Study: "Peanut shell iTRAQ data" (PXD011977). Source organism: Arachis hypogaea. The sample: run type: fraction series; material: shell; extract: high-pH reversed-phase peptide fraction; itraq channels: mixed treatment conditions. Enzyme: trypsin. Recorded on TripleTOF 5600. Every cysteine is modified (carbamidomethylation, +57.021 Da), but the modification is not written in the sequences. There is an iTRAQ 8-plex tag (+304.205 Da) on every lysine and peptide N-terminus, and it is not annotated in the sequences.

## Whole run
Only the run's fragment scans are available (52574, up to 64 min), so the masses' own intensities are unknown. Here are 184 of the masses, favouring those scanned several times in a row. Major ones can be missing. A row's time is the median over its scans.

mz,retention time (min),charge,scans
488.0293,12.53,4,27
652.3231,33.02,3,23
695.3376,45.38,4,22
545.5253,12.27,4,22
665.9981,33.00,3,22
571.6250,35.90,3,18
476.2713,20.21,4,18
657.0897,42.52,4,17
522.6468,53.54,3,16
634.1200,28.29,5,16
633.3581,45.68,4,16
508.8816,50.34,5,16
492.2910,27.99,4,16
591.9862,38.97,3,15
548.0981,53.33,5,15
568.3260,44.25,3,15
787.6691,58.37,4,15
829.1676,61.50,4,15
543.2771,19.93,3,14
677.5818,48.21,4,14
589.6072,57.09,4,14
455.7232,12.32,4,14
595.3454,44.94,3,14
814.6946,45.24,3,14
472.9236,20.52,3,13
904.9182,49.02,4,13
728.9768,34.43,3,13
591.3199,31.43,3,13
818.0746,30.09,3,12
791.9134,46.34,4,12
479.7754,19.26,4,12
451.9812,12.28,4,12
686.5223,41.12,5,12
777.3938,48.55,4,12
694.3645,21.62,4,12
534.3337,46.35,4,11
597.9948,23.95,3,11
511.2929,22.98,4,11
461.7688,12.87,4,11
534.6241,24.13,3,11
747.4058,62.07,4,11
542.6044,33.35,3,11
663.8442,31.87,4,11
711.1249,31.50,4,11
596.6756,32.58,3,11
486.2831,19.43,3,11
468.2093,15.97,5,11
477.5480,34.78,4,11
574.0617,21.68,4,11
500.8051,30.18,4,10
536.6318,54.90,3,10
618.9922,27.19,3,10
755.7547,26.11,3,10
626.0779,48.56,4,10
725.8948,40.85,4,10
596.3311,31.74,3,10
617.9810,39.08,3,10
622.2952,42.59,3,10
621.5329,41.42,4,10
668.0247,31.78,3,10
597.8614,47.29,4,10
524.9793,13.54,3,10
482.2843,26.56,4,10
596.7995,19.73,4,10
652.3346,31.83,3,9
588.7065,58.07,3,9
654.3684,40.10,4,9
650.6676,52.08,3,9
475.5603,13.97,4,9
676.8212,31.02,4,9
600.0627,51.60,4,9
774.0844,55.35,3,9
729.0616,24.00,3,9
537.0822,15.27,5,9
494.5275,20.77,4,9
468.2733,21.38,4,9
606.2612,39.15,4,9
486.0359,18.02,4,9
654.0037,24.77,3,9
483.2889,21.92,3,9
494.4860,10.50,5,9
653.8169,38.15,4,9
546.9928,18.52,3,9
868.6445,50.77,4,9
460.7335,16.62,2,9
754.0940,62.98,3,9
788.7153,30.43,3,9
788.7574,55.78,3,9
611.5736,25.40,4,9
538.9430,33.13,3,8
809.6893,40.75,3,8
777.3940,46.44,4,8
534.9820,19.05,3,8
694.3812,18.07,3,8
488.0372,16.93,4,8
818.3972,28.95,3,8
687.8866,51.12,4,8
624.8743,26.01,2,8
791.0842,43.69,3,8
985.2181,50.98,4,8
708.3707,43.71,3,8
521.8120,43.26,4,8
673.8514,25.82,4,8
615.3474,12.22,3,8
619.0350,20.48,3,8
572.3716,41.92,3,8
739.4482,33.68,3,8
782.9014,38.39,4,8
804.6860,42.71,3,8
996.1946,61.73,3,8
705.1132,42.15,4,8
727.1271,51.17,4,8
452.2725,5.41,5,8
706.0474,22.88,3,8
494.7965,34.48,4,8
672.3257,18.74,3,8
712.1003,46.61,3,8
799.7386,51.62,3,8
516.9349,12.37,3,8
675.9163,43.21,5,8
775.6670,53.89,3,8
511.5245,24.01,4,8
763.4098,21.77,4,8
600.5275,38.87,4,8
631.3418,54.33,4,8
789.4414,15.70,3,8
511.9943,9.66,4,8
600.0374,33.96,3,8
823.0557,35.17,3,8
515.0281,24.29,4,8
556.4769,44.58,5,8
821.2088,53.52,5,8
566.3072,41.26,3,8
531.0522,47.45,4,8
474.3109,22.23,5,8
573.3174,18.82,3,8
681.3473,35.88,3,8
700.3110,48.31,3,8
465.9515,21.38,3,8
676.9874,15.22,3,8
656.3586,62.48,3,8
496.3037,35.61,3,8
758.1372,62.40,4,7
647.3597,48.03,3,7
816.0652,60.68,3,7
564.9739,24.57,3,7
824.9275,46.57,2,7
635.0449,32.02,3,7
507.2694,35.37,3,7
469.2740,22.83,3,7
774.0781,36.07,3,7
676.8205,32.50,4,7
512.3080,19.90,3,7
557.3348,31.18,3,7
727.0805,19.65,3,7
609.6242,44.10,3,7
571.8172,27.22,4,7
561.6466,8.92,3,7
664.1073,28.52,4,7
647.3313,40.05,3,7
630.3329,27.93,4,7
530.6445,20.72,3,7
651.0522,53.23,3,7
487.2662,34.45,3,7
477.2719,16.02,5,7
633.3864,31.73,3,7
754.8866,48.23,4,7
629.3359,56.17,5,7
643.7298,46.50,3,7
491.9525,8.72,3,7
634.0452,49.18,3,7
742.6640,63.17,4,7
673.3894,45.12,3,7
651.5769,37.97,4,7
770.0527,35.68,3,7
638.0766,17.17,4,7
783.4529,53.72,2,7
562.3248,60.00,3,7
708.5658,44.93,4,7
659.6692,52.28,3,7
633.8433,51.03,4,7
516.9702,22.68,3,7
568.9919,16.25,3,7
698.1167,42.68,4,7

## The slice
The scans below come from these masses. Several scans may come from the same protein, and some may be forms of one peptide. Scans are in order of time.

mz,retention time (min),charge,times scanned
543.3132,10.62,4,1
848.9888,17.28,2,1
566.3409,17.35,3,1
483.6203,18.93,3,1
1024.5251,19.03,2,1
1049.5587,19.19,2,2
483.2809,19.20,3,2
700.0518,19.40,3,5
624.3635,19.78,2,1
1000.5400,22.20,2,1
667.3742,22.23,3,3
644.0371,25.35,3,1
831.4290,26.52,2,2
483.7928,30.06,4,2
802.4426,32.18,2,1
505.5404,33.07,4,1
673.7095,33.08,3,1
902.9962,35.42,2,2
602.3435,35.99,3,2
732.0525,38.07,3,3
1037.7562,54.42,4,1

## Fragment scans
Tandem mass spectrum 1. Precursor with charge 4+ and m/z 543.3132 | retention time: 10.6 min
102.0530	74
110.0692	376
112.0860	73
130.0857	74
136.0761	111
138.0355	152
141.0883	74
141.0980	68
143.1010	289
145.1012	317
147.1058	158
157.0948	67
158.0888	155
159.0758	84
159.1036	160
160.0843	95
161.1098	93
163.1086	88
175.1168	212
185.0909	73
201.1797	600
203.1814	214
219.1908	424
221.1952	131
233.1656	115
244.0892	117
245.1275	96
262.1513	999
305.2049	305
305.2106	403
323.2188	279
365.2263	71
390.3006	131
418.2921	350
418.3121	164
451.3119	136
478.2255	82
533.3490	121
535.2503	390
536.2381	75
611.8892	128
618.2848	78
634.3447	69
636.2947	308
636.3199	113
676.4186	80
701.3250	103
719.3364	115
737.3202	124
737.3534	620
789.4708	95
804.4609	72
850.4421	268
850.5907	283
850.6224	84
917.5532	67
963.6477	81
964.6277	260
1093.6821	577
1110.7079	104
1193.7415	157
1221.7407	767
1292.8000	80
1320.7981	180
Potential peptides:
#1 IKNEQVLTTGTDSR	almost certain, 99%
From: Transmembrane protein (Ahy_A03g010258, A0A445DLS6)
Matched peaks:
175.12: y1 +R
262.15: y2 +S
478.23: y4 +TD
535.25: y5 +G
636.29: y6 +T
737.35: y7 +T
850.44: y8 +L
418.29: b1 +I
850.59: b2 +K
964.63: b3 +N
1093.68: b4 +E
1221.74: b5 +Q
1320.80: b6 +V
245.13: y2-NH3
618.28: y6-H2O
719.34: y7-H2O
390.30: a1
1193.74: a5
159.08: int. TG
112.09: imm. R-NH3
305.21: cleaved tag

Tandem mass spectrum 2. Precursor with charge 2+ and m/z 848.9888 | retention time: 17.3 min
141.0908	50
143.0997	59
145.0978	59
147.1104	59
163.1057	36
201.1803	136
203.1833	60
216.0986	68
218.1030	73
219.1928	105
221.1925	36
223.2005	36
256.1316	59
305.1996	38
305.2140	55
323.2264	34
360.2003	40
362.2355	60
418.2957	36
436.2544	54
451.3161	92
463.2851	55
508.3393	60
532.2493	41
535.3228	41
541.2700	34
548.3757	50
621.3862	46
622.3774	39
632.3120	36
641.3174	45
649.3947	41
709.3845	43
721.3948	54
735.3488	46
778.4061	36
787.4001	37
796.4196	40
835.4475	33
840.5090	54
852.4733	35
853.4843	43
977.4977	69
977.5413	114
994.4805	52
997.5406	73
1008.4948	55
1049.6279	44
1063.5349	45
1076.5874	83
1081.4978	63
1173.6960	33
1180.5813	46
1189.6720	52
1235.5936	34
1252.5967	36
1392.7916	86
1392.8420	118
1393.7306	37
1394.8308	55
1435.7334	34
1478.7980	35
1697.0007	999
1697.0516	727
Potential peptides:
#1 GTSVEAQVLGK	highly likely, 90%
From: Uncharacterized protein (Ahy_B01g055043, A0A445AUZ9)
Matched peaks:
451.32: y1 +K
508.34: y2 +G
362.24: b1 +G
463.29: b2 +T
649.39: b4 +SV
1076.59: b8
1189.67: b9 +L
621.39: a4
840.51: precursor-NH3(2+)
1697.00: precursor
305.21: cleaved tag

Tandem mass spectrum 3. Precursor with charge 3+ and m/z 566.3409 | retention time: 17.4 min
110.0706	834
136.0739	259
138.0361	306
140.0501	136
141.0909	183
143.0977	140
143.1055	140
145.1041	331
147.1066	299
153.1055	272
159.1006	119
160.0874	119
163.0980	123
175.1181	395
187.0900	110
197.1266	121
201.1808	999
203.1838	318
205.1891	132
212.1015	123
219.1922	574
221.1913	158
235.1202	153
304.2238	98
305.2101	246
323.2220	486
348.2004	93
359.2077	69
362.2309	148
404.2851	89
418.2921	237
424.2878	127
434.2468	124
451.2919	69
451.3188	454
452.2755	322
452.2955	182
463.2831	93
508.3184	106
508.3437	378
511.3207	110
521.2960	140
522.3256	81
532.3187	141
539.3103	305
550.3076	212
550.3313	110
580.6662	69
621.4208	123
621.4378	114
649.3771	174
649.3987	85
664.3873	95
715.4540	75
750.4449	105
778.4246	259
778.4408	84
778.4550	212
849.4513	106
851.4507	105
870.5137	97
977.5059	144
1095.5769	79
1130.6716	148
The same neutral mass as scan 2, in a different charge state and at about the same time. Recurring here: that scan's b1, b2, y1 and y2.
Potential peptides:
#1 GTSVEAQVLGK	almost certain, 99%
From: Uncharacterized protein (Ahy_B01g055043, A0A445AUZ9)
Matched peaks:
451.32: y1 +K
508.34: y2 +G
621.42: y3 +L
362.23: b1 +G
463.28: b2 +T
550.31: b3 +S
649.38: b4 +V
778.42: b5 +E
849.45: b6 +A
977.51: b7 +Q
1130.67: y8-NH3
522.33: a3
305.21: cleaved tag

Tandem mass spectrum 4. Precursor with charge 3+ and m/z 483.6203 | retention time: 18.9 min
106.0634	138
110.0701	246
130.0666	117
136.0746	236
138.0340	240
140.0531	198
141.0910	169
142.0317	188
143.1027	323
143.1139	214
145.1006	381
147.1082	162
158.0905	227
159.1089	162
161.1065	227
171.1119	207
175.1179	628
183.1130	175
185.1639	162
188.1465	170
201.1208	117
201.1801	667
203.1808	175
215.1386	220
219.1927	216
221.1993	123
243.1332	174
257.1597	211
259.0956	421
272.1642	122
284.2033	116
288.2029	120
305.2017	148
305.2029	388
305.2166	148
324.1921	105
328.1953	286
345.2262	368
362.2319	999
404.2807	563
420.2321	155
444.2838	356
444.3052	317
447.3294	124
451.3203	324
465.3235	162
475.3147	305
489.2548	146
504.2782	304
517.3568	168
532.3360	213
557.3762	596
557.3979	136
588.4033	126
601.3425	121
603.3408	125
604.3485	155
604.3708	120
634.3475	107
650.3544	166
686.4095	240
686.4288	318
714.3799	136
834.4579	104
Potential peptides:
#1 VLAEQVEISR picked at isotope +1	more likely than not, 75%
From: Cytochrome P450 (Ahy_B03g063397, A0A444ZX22), if the peptide is right
Matched peaks:
175.12: y1 +R
504.28: y4 +EIS
603.34: y5 +V
404.28: b1 +V
517.36: b2 +L
588.40: b3 +A
158.09: y1-NH3
714.38: y6-NH3
604.35: y5+i

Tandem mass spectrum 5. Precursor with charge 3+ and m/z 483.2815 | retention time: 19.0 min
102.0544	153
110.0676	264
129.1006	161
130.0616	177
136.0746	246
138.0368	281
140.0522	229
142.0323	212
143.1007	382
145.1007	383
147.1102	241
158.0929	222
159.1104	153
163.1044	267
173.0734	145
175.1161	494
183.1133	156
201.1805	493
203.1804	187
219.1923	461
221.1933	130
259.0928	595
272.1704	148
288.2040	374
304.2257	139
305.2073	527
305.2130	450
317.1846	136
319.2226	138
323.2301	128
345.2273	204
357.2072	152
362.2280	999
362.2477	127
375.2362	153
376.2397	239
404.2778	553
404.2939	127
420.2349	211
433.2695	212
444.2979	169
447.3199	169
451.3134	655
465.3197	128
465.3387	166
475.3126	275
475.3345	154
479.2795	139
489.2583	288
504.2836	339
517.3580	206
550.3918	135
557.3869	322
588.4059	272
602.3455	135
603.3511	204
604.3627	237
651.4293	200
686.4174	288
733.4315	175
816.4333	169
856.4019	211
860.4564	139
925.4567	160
Potential peptides:
#1 VLAEQVEISR	almost certain, 99%
From: Cytochrome P450 (Ahy_B03g063397, A0A444ZX22)
Matched peaks:
175.12: y1 +R
375.24: y3 +IS
504.28: y4 +E
603.35: y5 +V
860.46: y7 +EQ
404.28: b1 +V
517.36: b2 +L
588.41: b3 +A
158.09: y1-NH3
357.21: y6-H2O(2+)
102.05: imm. E
305.21: cleaved tag

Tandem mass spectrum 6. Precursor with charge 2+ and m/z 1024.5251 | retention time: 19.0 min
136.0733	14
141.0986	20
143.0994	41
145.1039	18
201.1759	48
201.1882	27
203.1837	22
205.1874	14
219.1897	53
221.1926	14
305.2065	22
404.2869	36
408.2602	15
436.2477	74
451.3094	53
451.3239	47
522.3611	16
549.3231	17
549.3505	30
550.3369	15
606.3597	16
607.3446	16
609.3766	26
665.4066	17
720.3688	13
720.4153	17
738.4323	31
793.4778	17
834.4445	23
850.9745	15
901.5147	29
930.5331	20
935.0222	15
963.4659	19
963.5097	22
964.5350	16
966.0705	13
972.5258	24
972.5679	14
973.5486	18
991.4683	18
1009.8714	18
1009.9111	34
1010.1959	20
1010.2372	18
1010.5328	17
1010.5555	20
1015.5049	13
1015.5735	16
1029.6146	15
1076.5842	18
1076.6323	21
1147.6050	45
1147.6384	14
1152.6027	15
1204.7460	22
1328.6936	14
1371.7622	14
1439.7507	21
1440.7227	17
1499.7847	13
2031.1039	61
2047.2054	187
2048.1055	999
Potential peptides:
#1 MLGNNEIAYESAK	highly likely, 90%
From: Malic enzyme (Ahy_A02g010012, A0A445EIS2)
Matched peaks:
451.32: y1 +K
522.36: y2 +A
609.38: y3 +S
738.43: y4 +E
972.53: y6 +AY
1328.69: y9 +NEI
1499.78: y11 +GN
436.25: b1 +M
606.36: b3 +LG
720.42: b4 +N
834.44: b5 +N
1076.58: b7 +EI
1147.61: b8 +A
408.26: a1
2048.11: precursor
136.07: imm. Y

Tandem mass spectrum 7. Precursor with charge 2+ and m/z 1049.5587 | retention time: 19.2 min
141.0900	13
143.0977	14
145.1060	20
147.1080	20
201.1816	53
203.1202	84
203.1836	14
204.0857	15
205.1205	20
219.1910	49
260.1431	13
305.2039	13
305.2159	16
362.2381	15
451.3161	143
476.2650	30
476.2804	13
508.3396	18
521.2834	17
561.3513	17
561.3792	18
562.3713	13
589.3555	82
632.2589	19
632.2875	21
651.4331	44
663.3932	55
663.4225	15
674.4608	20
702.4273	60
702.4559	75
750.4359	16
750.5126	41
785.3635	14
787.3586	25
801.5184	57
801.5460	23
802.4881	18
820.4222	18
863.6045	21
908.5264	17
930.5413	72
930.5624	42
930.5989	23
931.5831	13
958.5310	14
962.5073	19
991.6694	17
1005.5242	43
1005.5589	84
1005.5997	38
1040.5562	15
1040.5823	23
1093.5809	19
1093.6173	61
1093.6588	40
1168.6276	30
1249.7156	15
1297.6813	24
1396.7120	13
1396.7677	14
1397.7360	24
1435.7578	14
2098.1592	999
Potential peptides:
#1 GNLIVEYPGTSPDK	almost certain, 99%
From: Acetylornithine deacetylase (Ahy_B05g079769, A0A444ZAW8)
Matched peaks:
451.32: y1 +K
663.39: y3 +PD
750.44: y4 +S
1005.56: y7 +PGT
1168.63: y8 +Y
1297.68: y9 +E
1396.71: y10 +V
362.24: b1 +G
476.28: b2 +N
589.36: b3 +L
702.46: b4 +I
801.52: b5 +V
930.56: b6 +E
1093.62: b7 +Y
1435.76: b11
561.38: a3
1040.58: precursor-H2O(2+)
305.22: cleaved tag

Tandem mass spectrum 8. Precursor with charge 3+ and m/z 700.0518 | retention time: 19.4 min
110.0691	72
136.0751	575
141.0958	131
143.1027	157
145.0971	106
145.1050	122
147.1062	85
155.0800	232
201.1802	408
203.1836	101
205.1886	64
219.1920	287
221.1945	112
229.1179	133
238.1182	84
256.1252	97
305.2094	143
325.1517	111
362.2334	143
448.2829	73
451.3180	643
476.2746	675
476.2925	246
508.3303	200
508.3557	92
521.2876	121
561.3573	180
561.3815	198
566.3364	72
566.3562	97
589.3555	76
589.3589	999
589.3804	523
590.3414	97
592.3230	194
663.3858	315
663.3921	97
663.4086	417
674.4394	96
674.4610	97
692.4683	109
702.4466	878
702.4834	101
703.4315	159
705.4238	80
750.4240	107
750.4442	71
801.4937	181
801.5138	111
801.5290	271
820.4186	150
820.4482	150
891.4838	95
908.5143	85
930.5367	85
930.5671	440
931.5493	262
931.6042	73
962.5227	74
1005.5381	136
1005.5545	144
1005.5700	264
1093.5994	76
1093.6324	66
Same neutral mass as scan 7, in a different charge state and at about the same time. Recurring here: that scan's b4, b5, b6, b7, y1, y3, y4 and y7.
Potential peptides:
#1 GNLIVEYPGTSPDK	almost certain, 99%
From: Acetylornithine deacetylase (Ahy_B05g079769, A0A444ZAW8)
Matched peaks:
451.32: y1 +K
566.34: y2 +D
663.39: y3 +P
750.42: y4 +S
908.51: y6 +GT
1005.55: y7 +P
362.23: b1 +G
476.27: b2 +N
589.36: b3 +L
702.45: b4 +I
801.51: b5 +V
930.57: b6 +E
1093.63: b7 +Y
891.48: y6-NH3
448.28: a2
561.36: a3
155.08: int. PG
229.12: int. VE
136.08: imm. Y

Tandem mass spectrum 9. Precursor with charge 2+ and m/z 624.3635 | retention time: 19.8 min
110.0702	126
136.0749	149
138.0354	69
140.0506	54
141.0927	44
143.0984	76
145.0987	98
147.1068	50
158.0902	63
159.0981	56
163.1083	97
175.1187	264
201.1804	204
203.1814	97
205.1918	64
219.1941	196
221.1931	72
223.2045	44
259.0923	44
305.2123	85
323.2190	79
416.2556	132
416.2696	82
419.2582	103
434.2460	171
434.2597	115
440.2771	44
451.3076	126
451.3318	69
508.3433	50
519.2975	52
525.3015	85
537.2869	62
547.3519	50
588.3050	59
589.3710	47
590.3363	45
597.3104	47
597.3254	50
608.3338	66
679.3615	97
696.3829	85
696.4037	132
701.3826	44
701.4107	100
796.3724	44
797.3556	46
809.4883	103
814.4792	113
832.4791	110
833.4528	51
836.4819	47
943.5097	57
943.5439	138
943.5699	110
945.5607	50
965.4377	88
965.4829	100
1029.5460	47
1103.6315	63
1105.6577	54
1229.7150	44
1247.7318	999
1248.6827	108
Potential peptides:
#1 EILGDLQR	highly likely, 85%
From: Acetylornithine deacetylase (Ahy_B05g079769, A0A444ZAW8)
Matched peaks:
175.12: y1 +R
416.26: y3 +LQ
588.31: y5 +GD
701.38: y6 +L
814.48: y7 +I
434.26: b1 +E
832.48: b5
945.56: b6 +L
158.09: y1-NH3
1247.73: precursor
305.21: cleaved tag

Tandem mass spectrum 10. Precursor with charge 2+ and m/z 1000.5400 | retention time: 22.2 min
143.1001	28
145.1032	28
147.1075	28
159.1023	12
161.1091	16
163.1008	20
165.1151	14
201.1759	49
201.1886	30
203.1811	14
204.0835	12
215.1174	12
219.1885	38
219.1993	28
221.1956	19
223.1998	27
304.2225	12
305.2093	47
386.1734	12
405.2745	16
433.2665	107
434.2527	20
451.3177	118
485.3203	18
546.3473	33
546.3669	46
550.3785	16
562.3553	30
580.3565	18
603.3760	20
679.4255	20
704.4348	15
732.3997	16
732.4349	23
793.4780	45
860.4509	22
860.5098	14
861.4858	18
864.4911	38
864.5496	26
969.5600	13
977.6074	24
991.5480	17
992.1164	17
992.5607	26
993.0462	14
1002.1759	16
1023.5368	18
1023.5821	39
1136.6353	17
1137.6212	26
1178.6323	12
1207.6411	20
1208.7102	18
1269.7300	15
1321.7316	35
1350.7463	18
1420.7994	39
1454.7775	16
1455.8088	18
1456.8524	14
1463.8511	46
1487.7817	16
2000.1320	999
Potential peptides:
#1 QIGEQYLANVEK	almost certain, 99%
From: Pinin/SDK/MemA protein domain-containing protein (Ahy_B03g062162, A0A444ZTA1)
Matched peaks:
451.32: y1 +K
580.36: y2 +E
679.43: y3 +V
793.48: y4 +N
977.61: y6 +LA
1454.78: y10
433.27: b1 +Q
546.35: b2 +I
603.38: b3 +G
1023.54: b6 +EQY
1136.64: b7 +L
1207.64: b8 +A
1321.73: b9 +N
1420.80: b10 +V
562.36: y2-H2O
405.27: a1
991.55: precursor-H2O(2+)
2000.13: precursor

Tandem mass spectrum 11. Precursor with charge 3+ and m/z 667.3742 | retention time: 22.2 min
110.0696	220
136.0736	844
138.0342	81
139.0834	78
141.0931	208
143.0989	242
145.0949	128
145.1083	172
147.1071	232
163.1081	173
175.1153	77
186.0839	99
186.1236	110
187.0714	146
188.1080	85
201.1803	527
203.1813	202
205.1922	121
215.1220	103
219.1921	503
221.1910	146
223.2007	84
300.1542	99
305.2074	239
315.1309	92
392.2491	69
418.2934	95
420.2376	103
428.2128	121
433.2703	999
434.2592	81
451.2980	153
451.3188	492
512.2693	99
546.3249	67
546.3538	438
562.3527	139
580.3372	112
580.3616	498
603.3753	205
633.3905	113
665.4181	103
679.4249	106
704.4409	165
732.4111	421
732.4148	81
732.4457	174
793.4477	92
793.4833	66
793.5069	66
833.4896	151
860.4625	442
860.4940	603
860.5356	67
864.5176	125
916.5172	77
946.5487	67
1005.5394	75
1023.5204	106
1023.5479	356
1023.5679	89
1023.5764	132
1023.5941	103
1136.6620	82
Same neutral mass as scan 10, in a different charge state and at about the same time. The peaks in common include scan 10's b1, b2, b3, b6, y1, y2, y3 and y4.
Potential peptides:
#1 QIGEQYLANVEK	almost certain, 99%
From: Pinin/SDK/MemA protein domain-containing protein (Ahy_B03g062162, A0A444ZTA1)
Matched peaks:
451.32: y1 +K
580.36: y2 +E
679.42: y3 +V
793.48: y4 +N
864.52: y5 +A
433.27: b1 +Q
546.35: b2 +I
603.38: b3 +G
732.41: b4 +E
860.46: b5 +Q
1023.55: b6 +Y
562.35: y2-H2O
1005.54: b6-H2O
300.15: int. IGE
315.13: int. GEQ
428.21: int. IGEQ
136.07: imm. Y

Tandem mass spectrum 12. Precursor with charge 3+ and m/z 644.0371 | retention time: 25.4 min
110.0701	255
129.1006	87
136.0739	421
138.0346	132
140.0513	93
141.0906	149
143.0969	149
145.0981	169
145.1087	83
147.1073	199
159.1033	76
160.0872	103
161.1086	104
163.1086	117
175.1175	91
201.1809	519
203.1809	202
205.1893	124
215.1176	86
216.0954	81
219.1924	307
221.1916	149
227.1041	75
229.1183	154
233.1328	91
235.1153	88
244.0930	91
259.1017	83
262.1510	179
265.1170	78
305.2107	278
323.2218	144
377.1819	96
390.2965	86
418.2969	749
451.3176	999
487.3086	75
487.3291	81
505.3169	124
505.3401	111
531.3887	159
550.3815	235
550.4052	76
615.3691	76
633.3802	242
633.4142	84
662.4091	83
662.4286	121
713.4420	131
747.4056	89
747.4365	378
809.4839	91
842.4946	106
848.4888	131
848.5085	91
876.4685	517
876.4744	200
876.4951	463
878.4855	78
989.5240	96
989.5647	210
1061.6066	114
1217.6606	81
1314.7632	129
Potential peptides:
#1 LSQNEIVEYVK	almost certain, 99%
From: a variant or close relative of Malic enzyme (Ahy_A02g010012, A0A445EIS2)
Matched peaks:
451.32: y1 +K
550.38: y2 +V
713.44: y3 +Y
842.49: y4 +E
418.30: b1 +L
633.38: b3 +SQ
747.44: b4 +N
876.47: b5 +E
989.56: b6 +I
1217.66: b8 +VE
487.31: b2-H2O
615.37: b3-H2O
390.30: a1
136.07: imm. Y
305.21: cleaved tag

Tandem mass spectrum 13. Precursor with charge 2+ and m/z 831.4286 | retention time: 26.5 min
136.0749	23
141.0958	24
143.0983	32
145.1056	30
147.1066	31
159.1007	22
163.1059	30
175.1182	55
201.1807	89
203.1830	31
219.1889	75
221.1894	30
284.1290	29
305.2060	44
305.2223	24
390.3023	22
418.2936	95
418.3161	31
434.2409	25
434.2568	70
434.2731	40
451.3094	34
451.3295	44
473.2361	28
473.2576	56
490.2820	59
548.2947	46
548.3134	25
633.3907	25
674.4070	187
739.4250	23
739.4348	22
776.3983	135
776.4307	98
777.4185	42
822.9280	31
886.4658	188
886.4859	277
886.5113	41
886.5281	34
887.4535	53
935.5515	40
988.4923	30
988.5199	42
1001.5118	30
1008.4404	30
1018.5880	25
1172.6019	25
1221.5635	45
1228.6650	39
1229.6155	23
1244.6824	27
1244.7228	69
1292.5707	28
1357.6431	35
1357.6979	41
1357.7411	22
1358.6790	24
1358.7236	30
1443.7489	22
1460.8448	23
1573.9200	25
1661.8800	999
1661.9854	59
Potential peptides:
#1 ENIDPDALPFAR	almost certain, 99%
From: Malic enzyme (Ahy_A02g010012, A0A445EIS2)
Matched peaks:
175.12: y1 +R
490.28: y4 +PFA
674.41: y6 +AL
886.49: y8 +PD
1001.51: y9 +D
434.26: b1 +E
548.29: b2 +N
776.40: b4 +ID
988.49: b6 +PD
1172.60: b8 +AL
473.26: y4-NH3
633.39: a3
822.93: precursor-NH3(2+)
1661.88: precursor

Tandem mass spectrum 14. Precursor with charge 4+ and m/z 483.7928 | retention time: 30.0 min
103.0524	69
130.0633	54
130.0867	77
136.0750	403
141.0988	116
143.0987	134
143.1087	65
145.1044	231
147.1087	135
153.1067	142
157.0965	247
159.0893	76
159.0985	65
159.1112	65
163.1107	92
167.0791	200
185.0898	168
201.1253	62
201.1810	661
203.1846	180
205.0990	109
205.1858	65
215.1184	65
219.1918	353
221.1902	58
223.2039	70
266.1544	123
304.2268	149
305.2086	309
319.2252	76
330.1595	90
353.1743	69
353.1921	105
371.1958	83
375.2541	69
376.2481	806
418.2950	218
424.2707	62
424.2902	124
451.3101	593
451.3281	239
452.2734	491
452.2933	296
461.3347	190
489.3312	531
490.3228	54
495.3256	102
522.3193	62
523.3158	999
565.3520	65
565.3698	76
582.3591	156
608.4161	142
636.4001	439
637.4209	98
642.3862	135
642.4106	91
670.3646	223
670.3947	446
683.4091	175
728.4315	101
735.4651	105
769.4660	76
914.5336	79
Potential peptides:
#1 ALFVPSVSVYNK	almost certain, 99%
From: Folylpolyglutamate synthase (Ahy_B07g087795, A0A444YCZ4)
Matched peaks:
451.31: y1 +K
565.37: y2 +N
728.43: y3 +Y
914.53: y5 +SV
376.25: b1 +A
489.33: b2 +L
636.40: b3 +F
735.47: b4 +V
461.33: a2
608.42: a3
136.08: imm. Y

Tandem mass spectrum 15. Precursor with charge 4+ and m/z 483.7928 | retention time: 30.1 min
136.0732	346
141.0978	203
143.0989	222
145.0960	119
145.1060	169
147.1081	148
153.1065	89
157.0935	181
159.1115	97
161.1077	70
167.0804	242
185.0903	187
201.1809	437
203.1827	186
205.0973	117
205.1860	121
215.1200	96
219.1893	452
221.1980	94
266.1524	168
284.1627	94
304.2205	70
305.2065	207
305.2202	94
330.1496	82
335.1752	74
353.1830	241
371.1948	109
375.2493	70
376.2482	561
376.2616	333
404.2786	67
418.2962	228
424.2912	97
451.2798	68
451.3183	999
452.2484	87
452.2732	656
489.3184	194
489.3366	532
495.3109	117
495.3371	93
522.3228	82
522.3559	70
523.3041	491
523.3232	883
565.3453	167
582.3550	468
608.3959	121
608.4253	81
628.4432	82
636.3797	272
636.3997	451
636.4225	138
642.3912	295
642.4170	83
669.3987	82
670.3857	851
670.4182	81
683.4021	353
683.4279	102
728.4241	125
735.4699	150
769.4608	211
The same precursor as scan 14 and at about the same time. Recurring here: that scan's b1, b2, b3, b4, y1 and y3.
Potential peptides:
#1 ALFVPSVSVYNK	almost certain, 99%
From: Folylpolyglutamate synthase (Ahy_B07g087795, A0A444YCZ4)
Matched peaks:
451.32: y1 +K
728.42: y3 +YN
376.25: b1 +A
489.34: b2 +L
636.40: b3 +F
735.47: b4 +V
284.16: int. VPS
371.19: int. PSVS
136.07: imm. Y

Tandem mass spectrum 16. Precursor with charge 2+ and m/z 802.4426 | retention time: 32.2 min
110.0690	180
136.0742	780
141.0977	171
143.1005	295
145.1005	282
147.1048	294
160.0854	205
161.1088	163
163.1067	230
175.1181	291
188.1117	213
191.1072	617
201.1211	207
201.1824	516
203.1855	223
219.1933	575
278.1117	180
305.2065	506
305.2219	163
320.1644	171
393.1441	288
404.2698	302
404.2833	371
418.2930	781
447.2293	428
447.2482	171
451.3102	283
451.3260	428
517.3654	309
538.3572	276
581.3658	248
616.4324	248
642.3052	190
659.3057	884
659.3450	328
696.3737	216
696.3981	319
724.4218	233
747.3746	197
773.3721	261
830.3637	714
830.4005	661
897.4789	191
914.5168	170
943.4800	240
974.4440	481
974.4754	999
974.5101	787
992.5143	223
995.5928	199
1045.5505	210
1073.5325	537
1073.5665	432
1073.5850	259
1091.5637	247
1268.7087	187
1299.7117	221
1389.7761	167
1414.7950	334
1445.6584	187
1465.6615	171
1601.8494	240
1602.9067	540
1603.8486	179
Potential peptides: not identified

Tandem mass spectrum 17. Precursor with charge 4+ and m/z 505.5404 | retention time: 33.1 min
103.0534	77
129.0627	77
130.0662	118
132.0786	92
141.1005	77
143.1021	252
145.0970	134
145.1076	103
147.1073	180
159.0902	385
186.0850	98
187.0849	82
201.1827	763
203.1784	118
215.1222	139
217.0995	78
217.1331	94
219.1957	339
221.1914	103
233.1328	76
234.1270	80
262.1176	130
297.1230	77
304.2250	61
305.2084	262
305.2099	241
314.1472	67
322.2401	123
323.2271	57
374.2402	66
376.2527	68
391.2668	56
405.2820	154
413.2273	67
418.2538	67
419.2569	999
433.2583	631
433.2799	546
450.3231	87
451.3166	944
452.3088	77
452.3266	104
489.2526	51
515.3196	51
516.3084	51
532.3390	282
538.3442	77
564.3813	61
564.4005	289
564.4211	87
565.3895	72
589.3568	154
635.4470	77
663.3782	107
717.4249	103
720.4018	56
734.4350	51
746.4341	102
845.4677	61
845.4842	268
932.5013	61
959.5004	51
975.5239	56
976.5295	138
Potential peptides:
#1 QVGQQMFNFAIK	almost certain, 99%
From: Transmembrane protein (Ahy_A03g010258, A0A445DLS6)
Matched peaks:
451.32: y1 +K
564.40: y2 +I
635.45: y3 +A
532.34: b2 +QV
589.36: b3 +G
717.42: b4 +Q
845.48: b5 +Q
976.53: b6 +M
515.32: b2-NH3
959.50: b6-NH3
405.28: a1
314.15: int. GQQ

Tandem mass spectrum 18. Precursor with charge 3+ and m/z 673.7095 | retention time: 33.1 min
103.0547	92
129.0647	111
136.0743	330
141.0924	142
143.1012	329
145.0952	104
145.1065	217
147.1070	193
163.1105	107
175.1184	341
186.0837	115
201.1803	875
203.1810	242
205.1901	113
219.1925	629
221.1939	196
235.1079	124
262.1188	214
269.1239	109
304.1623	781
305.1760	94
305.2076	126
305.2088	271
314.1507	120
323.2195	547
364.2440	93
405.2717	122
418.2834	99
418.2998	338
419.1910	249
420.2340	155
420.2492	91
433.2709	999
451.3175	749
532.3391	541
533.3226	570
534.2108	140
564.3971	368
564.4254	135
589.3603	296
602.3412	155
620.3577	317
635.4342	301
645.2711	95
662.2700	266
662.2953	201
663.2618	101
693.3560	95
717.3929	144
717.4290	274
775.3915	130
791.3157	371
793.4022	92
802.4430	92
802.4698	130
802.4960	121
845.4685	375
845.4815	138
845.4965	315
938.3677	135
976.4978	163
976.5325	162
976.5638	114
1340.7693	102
Same neutral mass as scan 17, at another charge and at about the same time. Shared peaks include that scan's b2, b3, b4, b5, b6, y1, y2 and y3.
Potential peptides:
#1 QVGQQMFNFAIK	almost certain, 99%
From: Transmembrane protein (Ahy_A03g010258, A0A445DLS6)
Matched peaks:
451.32: y1 +K
564.40: y2 +I
635.43: y3 +A
433.27: b1 +Q
532.34: b2 +V
589.36: b3 +G
717.43: b4 +Q
845.48: b5 +Q
976.53: b6 +M
405.27: a1

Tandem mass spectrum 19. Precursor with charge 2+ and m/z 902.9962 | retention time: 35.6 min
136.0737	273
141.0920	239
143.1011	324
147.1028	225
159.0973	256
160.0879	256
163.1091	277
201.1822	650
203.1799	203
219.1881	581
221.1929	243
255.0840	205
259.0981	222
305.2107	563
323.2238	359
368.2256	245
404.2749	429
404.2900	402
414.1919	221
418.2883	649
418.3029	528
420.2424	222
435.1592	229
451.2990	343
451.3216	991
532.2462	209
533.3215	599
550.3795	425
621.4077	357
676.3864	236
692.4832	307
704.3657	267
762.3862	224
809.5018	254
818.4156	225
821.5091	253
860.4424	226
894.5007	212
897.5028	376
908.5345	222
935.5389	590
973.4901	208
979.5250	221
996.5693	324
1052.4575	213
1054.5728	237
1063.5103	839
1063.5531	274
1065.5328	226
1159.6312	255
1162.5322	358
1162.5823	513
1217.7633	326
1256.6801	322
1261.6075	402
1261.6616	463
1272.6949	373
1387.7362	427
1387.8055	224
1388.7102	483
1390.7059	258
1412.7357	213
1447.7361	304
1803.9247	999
Potential peptides:
#1 LDLYVAAAGINPQR	highly likely, 90%
From: Malic enzyme (Ahy_A02g010012, A0A445EIS2)
Matched peaks:
897.50: y9
996.57: y10 +V
1159.63: y11 +Y
1272.69: y12 +L
1387.74: y13 +D
418.30: b1 +L
533.32: b2 +D
908.53: b5 +LYV
979.53: y10-NH3
1387.81: b11-H2O
894.50: precursor-NH3(2+)
136.07: imm. Y

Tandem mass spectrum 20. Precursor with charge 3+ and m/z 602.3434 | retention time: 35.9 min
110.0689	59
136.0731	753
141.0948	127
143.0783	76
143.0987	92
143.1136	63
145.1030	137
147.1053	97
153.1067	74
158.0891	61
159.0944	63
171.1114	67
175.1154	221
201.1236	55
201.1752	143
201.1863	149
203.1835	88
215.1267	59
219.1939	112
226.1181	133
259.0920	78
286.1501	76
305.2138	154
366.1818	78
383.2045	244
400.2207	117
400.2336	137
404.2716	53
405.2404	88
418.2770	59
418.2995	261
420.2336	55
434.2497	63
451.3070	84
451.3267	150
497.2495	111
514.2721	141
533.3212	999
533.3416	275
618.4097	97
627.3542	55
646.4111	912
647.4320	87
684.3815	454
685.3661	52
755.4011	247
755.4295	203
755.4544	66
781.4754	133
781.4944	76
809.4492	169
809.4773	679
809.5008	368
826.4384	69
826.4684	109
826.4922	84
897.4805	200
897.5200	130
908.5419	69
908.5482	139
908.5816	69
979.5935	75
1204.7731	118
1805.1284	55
Same neutral mass as scan 19, at another charge and at about the same time. The peaks in common include that scan's b1, b2 and b5.
Potential peptides:
#1 LDLYVAAAGINPQR	almost certain, 99%
From: Malic enzyme (Ahy_A02g010012, A0A445EIS2)
Matched peaks:
400.23: y3 +PQR
514.27: y4 +N
627.35: y5 +I
684.38: y6 +G
755.43: y7 +A
826.44: y8 +A
897.48: y9 +A
418.30: b1 +L
533.32: b2 +D
646.41: b3 +L
809.48: b4 +Y
908.54: b5 +V
979.59: b6 +A
286.15: y2-NH3
383.20: y3-NH3
497.25: y4-NH3
685.37: y13-H2O(2+)
618.41: a3
781.48: a4
226.12: int. PQ
136.07: imm. Y
305.21: cleaved tag

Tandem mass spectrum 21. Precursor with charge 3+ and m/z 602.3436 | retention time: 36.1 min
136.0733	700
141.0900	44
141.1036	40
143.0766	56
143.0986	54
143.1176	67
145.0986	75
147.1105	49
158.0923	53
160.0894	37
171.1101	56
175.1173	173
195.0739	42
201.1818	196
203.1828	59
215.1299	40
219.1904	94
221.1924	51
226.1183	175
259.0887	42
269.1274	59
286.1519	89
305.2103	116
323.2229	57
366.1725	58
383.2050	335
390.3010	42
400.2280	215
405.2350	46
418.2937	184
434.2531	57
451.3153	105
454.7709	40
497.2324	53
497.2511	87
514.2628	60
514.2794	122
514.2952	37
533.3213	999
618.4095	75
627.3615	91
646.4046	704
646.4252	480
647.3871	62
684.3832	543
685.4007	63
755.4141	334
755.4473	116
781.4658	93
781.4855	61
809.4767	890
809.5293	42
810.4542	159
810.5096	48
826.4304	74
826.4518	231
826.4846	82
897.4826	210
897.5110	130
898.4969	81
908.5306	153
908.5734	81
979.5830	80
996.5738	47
Same precursor as scan 20 and at about the same time. The peaks in common include that scan's b6, y3, y4, y5, y6, y7, y8 and y9.
Potential peptides:
#1 LDLYVAAAGINPQR	almost certain, 99%
From: Malic enzyme (Ahy_A02g010012, A0A445EIS2)
Matched peaks:
175.12: y1 +R
400.23: y3 +PQ
514.28: y4 +N
627.36: y5 +I
684.38: y6 +G
755.41: y7 +A
826.45: y8 +A
897.48: y9 +A
996.57: y10 +V
418.29: b1 +L
533.32: b2 +D
646.40: b3 +L
809.48: b4 +Y
908.53: b5 +V
979.58: b6 +A
158.09: y1-NH3
286.15: y2-NH3
383.21: y3-NH3
497.25: y4-NH3
390.30: a1
618.41: a3
226.12: int. PQ
136.07: imm. Y
305.21: cleaved tag

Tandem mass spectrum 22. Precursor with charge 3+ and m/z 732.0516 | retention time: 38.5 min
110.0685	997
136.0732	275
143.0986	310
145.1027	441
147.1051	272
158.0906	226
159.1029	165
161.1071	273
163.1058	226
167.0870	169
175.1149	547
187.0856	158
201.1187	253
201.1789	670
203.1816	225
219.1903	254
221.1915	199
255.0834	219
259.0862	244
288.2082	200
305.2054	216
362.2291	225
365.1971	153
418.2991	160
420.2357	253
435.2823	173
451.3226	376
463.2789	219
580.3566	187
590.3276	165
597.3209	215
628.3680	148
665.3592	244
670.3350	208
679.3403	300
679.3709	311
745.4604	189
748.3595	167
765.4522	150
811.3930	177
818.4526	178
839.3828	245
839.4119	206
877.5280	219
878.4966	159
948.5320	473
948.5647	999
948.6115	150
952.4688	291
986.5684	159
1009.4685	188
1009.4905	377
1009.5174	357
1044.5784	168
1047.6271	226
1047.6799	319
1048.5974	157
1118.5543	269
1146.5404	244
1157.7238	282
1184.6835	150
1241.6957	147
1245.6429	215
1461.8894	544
Potential peptides:
#1 GTTDCLGHVALVTELFR picked at isotope +1	almost certain, 99%
From: Acetylornithine deacetylase (Ahy_B05g079769, A0A444ZAW8)
Matched peaks:
665.36: y5
877.53: y7 +LV
948.56: y8 +A
1047.63: y9 +V
1184.68: y10 +H
1241.70: y11 +G
362.23: b1 +G
463.28: b2 +T
839.38: b5 +TDC
952.47: b6 +L
1009.49: b7 +G
1146.54: b8 +H
1245.64: b9 +V
158.09: y1-NH3
435.28: a2
811.39: a5
1118.55: a8
110.07: imm. H

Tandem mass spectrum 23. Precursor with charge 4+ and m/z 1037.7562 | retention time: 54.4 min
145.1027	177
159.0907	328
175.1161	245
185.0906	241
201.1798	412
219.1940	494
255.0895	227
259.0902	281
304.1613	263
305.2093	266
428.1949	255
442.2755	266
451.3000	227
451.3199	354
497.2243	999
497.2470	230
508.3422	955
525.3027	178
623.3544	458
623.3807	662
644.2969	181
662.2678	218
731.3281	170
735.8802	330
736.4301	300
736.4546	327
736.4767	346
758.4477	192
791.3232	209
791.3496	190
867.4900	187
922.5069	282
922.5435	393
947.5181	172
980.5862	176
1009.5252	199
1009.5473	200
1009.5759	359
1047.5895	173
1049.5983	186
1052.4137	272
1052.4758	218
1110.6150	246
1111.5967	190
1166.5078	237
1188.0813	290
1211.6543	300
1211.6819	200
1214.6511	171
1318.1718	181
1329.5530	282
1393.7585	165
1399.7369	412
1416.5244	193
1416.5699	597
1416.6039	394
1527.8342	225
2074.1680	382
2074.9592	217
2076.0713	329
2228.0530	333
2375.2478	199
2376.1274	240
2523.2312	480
Potential peptides:
#1 HTGPGLLSM(+15.99)ANAGPDTN(+0.98)GSQFFITTVTTSWLDGK picked at isotope +1	more likely than not, 80%
#2 HTGPGLLSM(+15.99)ANAGPDTN(+0.98)GSQ(+0.98)FFITTVTTSWLDGK	less likely, 5%
A deamidated peptide is hard to tell from a heavier isotope of the unmodified one.
From: Peptidyl-prolyl cis-trans isomerase (Ahy_A01g004413, A0A445EW07)
Matched peaks, taking the likeliest candidate:
451.32: y1 +K
508.34: y2 +G
623.35: y3 +D
736.45: y4 +L
922.54: y5 +W
1009.58: y6 +S
1110.62: y7 +T
1211.65: y8 +T
2523.23: y20
442.28: b1 +H
867.49: b6
980.59: b7 +L
1214.65: b9 +SM(+15.99)
1399.74: b11 +AN
735.88: b12(2+) +A
2228.05: b20
1188.08: b21(2+) +F
1393.76: y10-H2O
525.30: b2-H2O
1049.60: b8-H2O
159.09: imm. W

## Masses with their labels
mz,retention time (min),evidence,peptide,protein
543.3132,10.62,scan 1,IKNEQVLTTGTDSR,Transmembrane protein (A0A445DLS6)
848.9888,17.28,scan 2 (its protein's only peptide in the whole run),GTSVEAQVLGK,Uncharacterized protein (A0A445AUZ9) (rests on one peptide)
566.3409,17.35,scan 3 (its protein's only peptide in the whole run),GTSVEAQVLGK,Uncharacterized protein (A0A445AUZ9) (rests on one peptide)
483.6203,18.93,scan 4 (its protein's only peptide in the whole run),VLAEQVEISR picked at isotope +1 (uncertain),"Cytochrome P450 (A0A444ZX22), if the peptide is right (rests on one peptide)"
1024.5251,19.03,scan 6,MLGNNEIAYESAK,Malic enzyme (A0A445EIS2)
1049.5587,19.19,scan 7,GNLIVEYPGTSPDK,Acetylornithine deacetylase (A0A444ZAW8)
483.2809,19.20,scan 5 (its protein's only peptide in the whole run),VLAEQVEISR,Cytochrome P450 (A0A444ZX22) (rests on one peptide)
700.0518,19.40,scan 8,GNLIVEYPGTSPDK,Acetylornithine deacetylase (A0A444ZAW8)
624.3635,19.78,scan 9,EILGDLQR,Acetylornithine deacetylase (A0A444ZAW8)
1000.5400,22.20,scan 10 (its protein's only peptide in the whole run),QIGEQYLANVEK,Pinin/SDK/MemA protein domain-containing protein (A0A444ZTA1) (rests on one peptide)
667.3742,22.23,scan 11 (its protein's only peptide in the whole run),QIGEQYLANVEK,Pinin/SDK/MemA protein domain-containing protein (A0A444ZTA1) (rests on one peptide)
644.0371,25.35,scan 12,LSQNEIVEYVK,a variant or close relative of Malic enzyme (A0A445EIS2)
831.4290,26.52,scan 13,ENIDPDALPFAR,Malic enzyme (A0A445EIS2)
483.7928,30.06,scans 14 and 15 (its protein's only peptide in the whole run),ALFVPSVSVYNK,Folylpolyglutamate synthase (A0A444YCZ4) (rests on one peptide)
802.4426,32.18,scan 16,unassigned,-
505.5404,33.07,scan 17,QVGQQMFNFAIK,Transmembrane protein (A0A445DLS6)
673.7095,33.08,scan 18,QVGQQMFNFAIK,Transmembrane protein (A0A445DLS6)
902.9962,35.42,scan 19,LDLYVAAAGINPQR,Malic enzyme (A0A445EIS2)
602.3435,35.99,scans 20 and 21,LDLYVAAAGINPQR,Malic enzyme (A0A445EIS2)
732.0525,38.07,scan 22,GTTDCLGHVALVTELFR picked at isotope +1,Acetylornithine deacetylase (A0A444ZAW8)
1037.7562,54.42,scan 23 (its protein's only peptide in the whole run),HTGPGLLSM(+15.99)ANAGPDTN(+0.98)GSQFFITTVTTSWLDGK picked at isotope +1 (uncertain),Peptidyl-prolyl cis-trans isomerase (A0A445EW07) (rests on one peptide)

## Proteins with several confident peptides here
- Scans 1, 17 and 18: 2 peptides of Transmembrane protein (Ahy_A03g010258, A0A445DLS6). These scans cover residues 437-448 and 538-551 of its 613 residues.
- Scans 6, 12, 13, 19, 20 and 21: 4 peptides of Malic enzyme (Ahy_A02g010012, A0A445EIS2) or of its close relatives.
- Scans 7, 8, 9 and 22: 3 peptides of Acetylornithine deacetylase (Ahy_B05g079769, A0A444ZAW8). These scans cover residues 6-13, 76-89 and 126-142 of its 436 residues.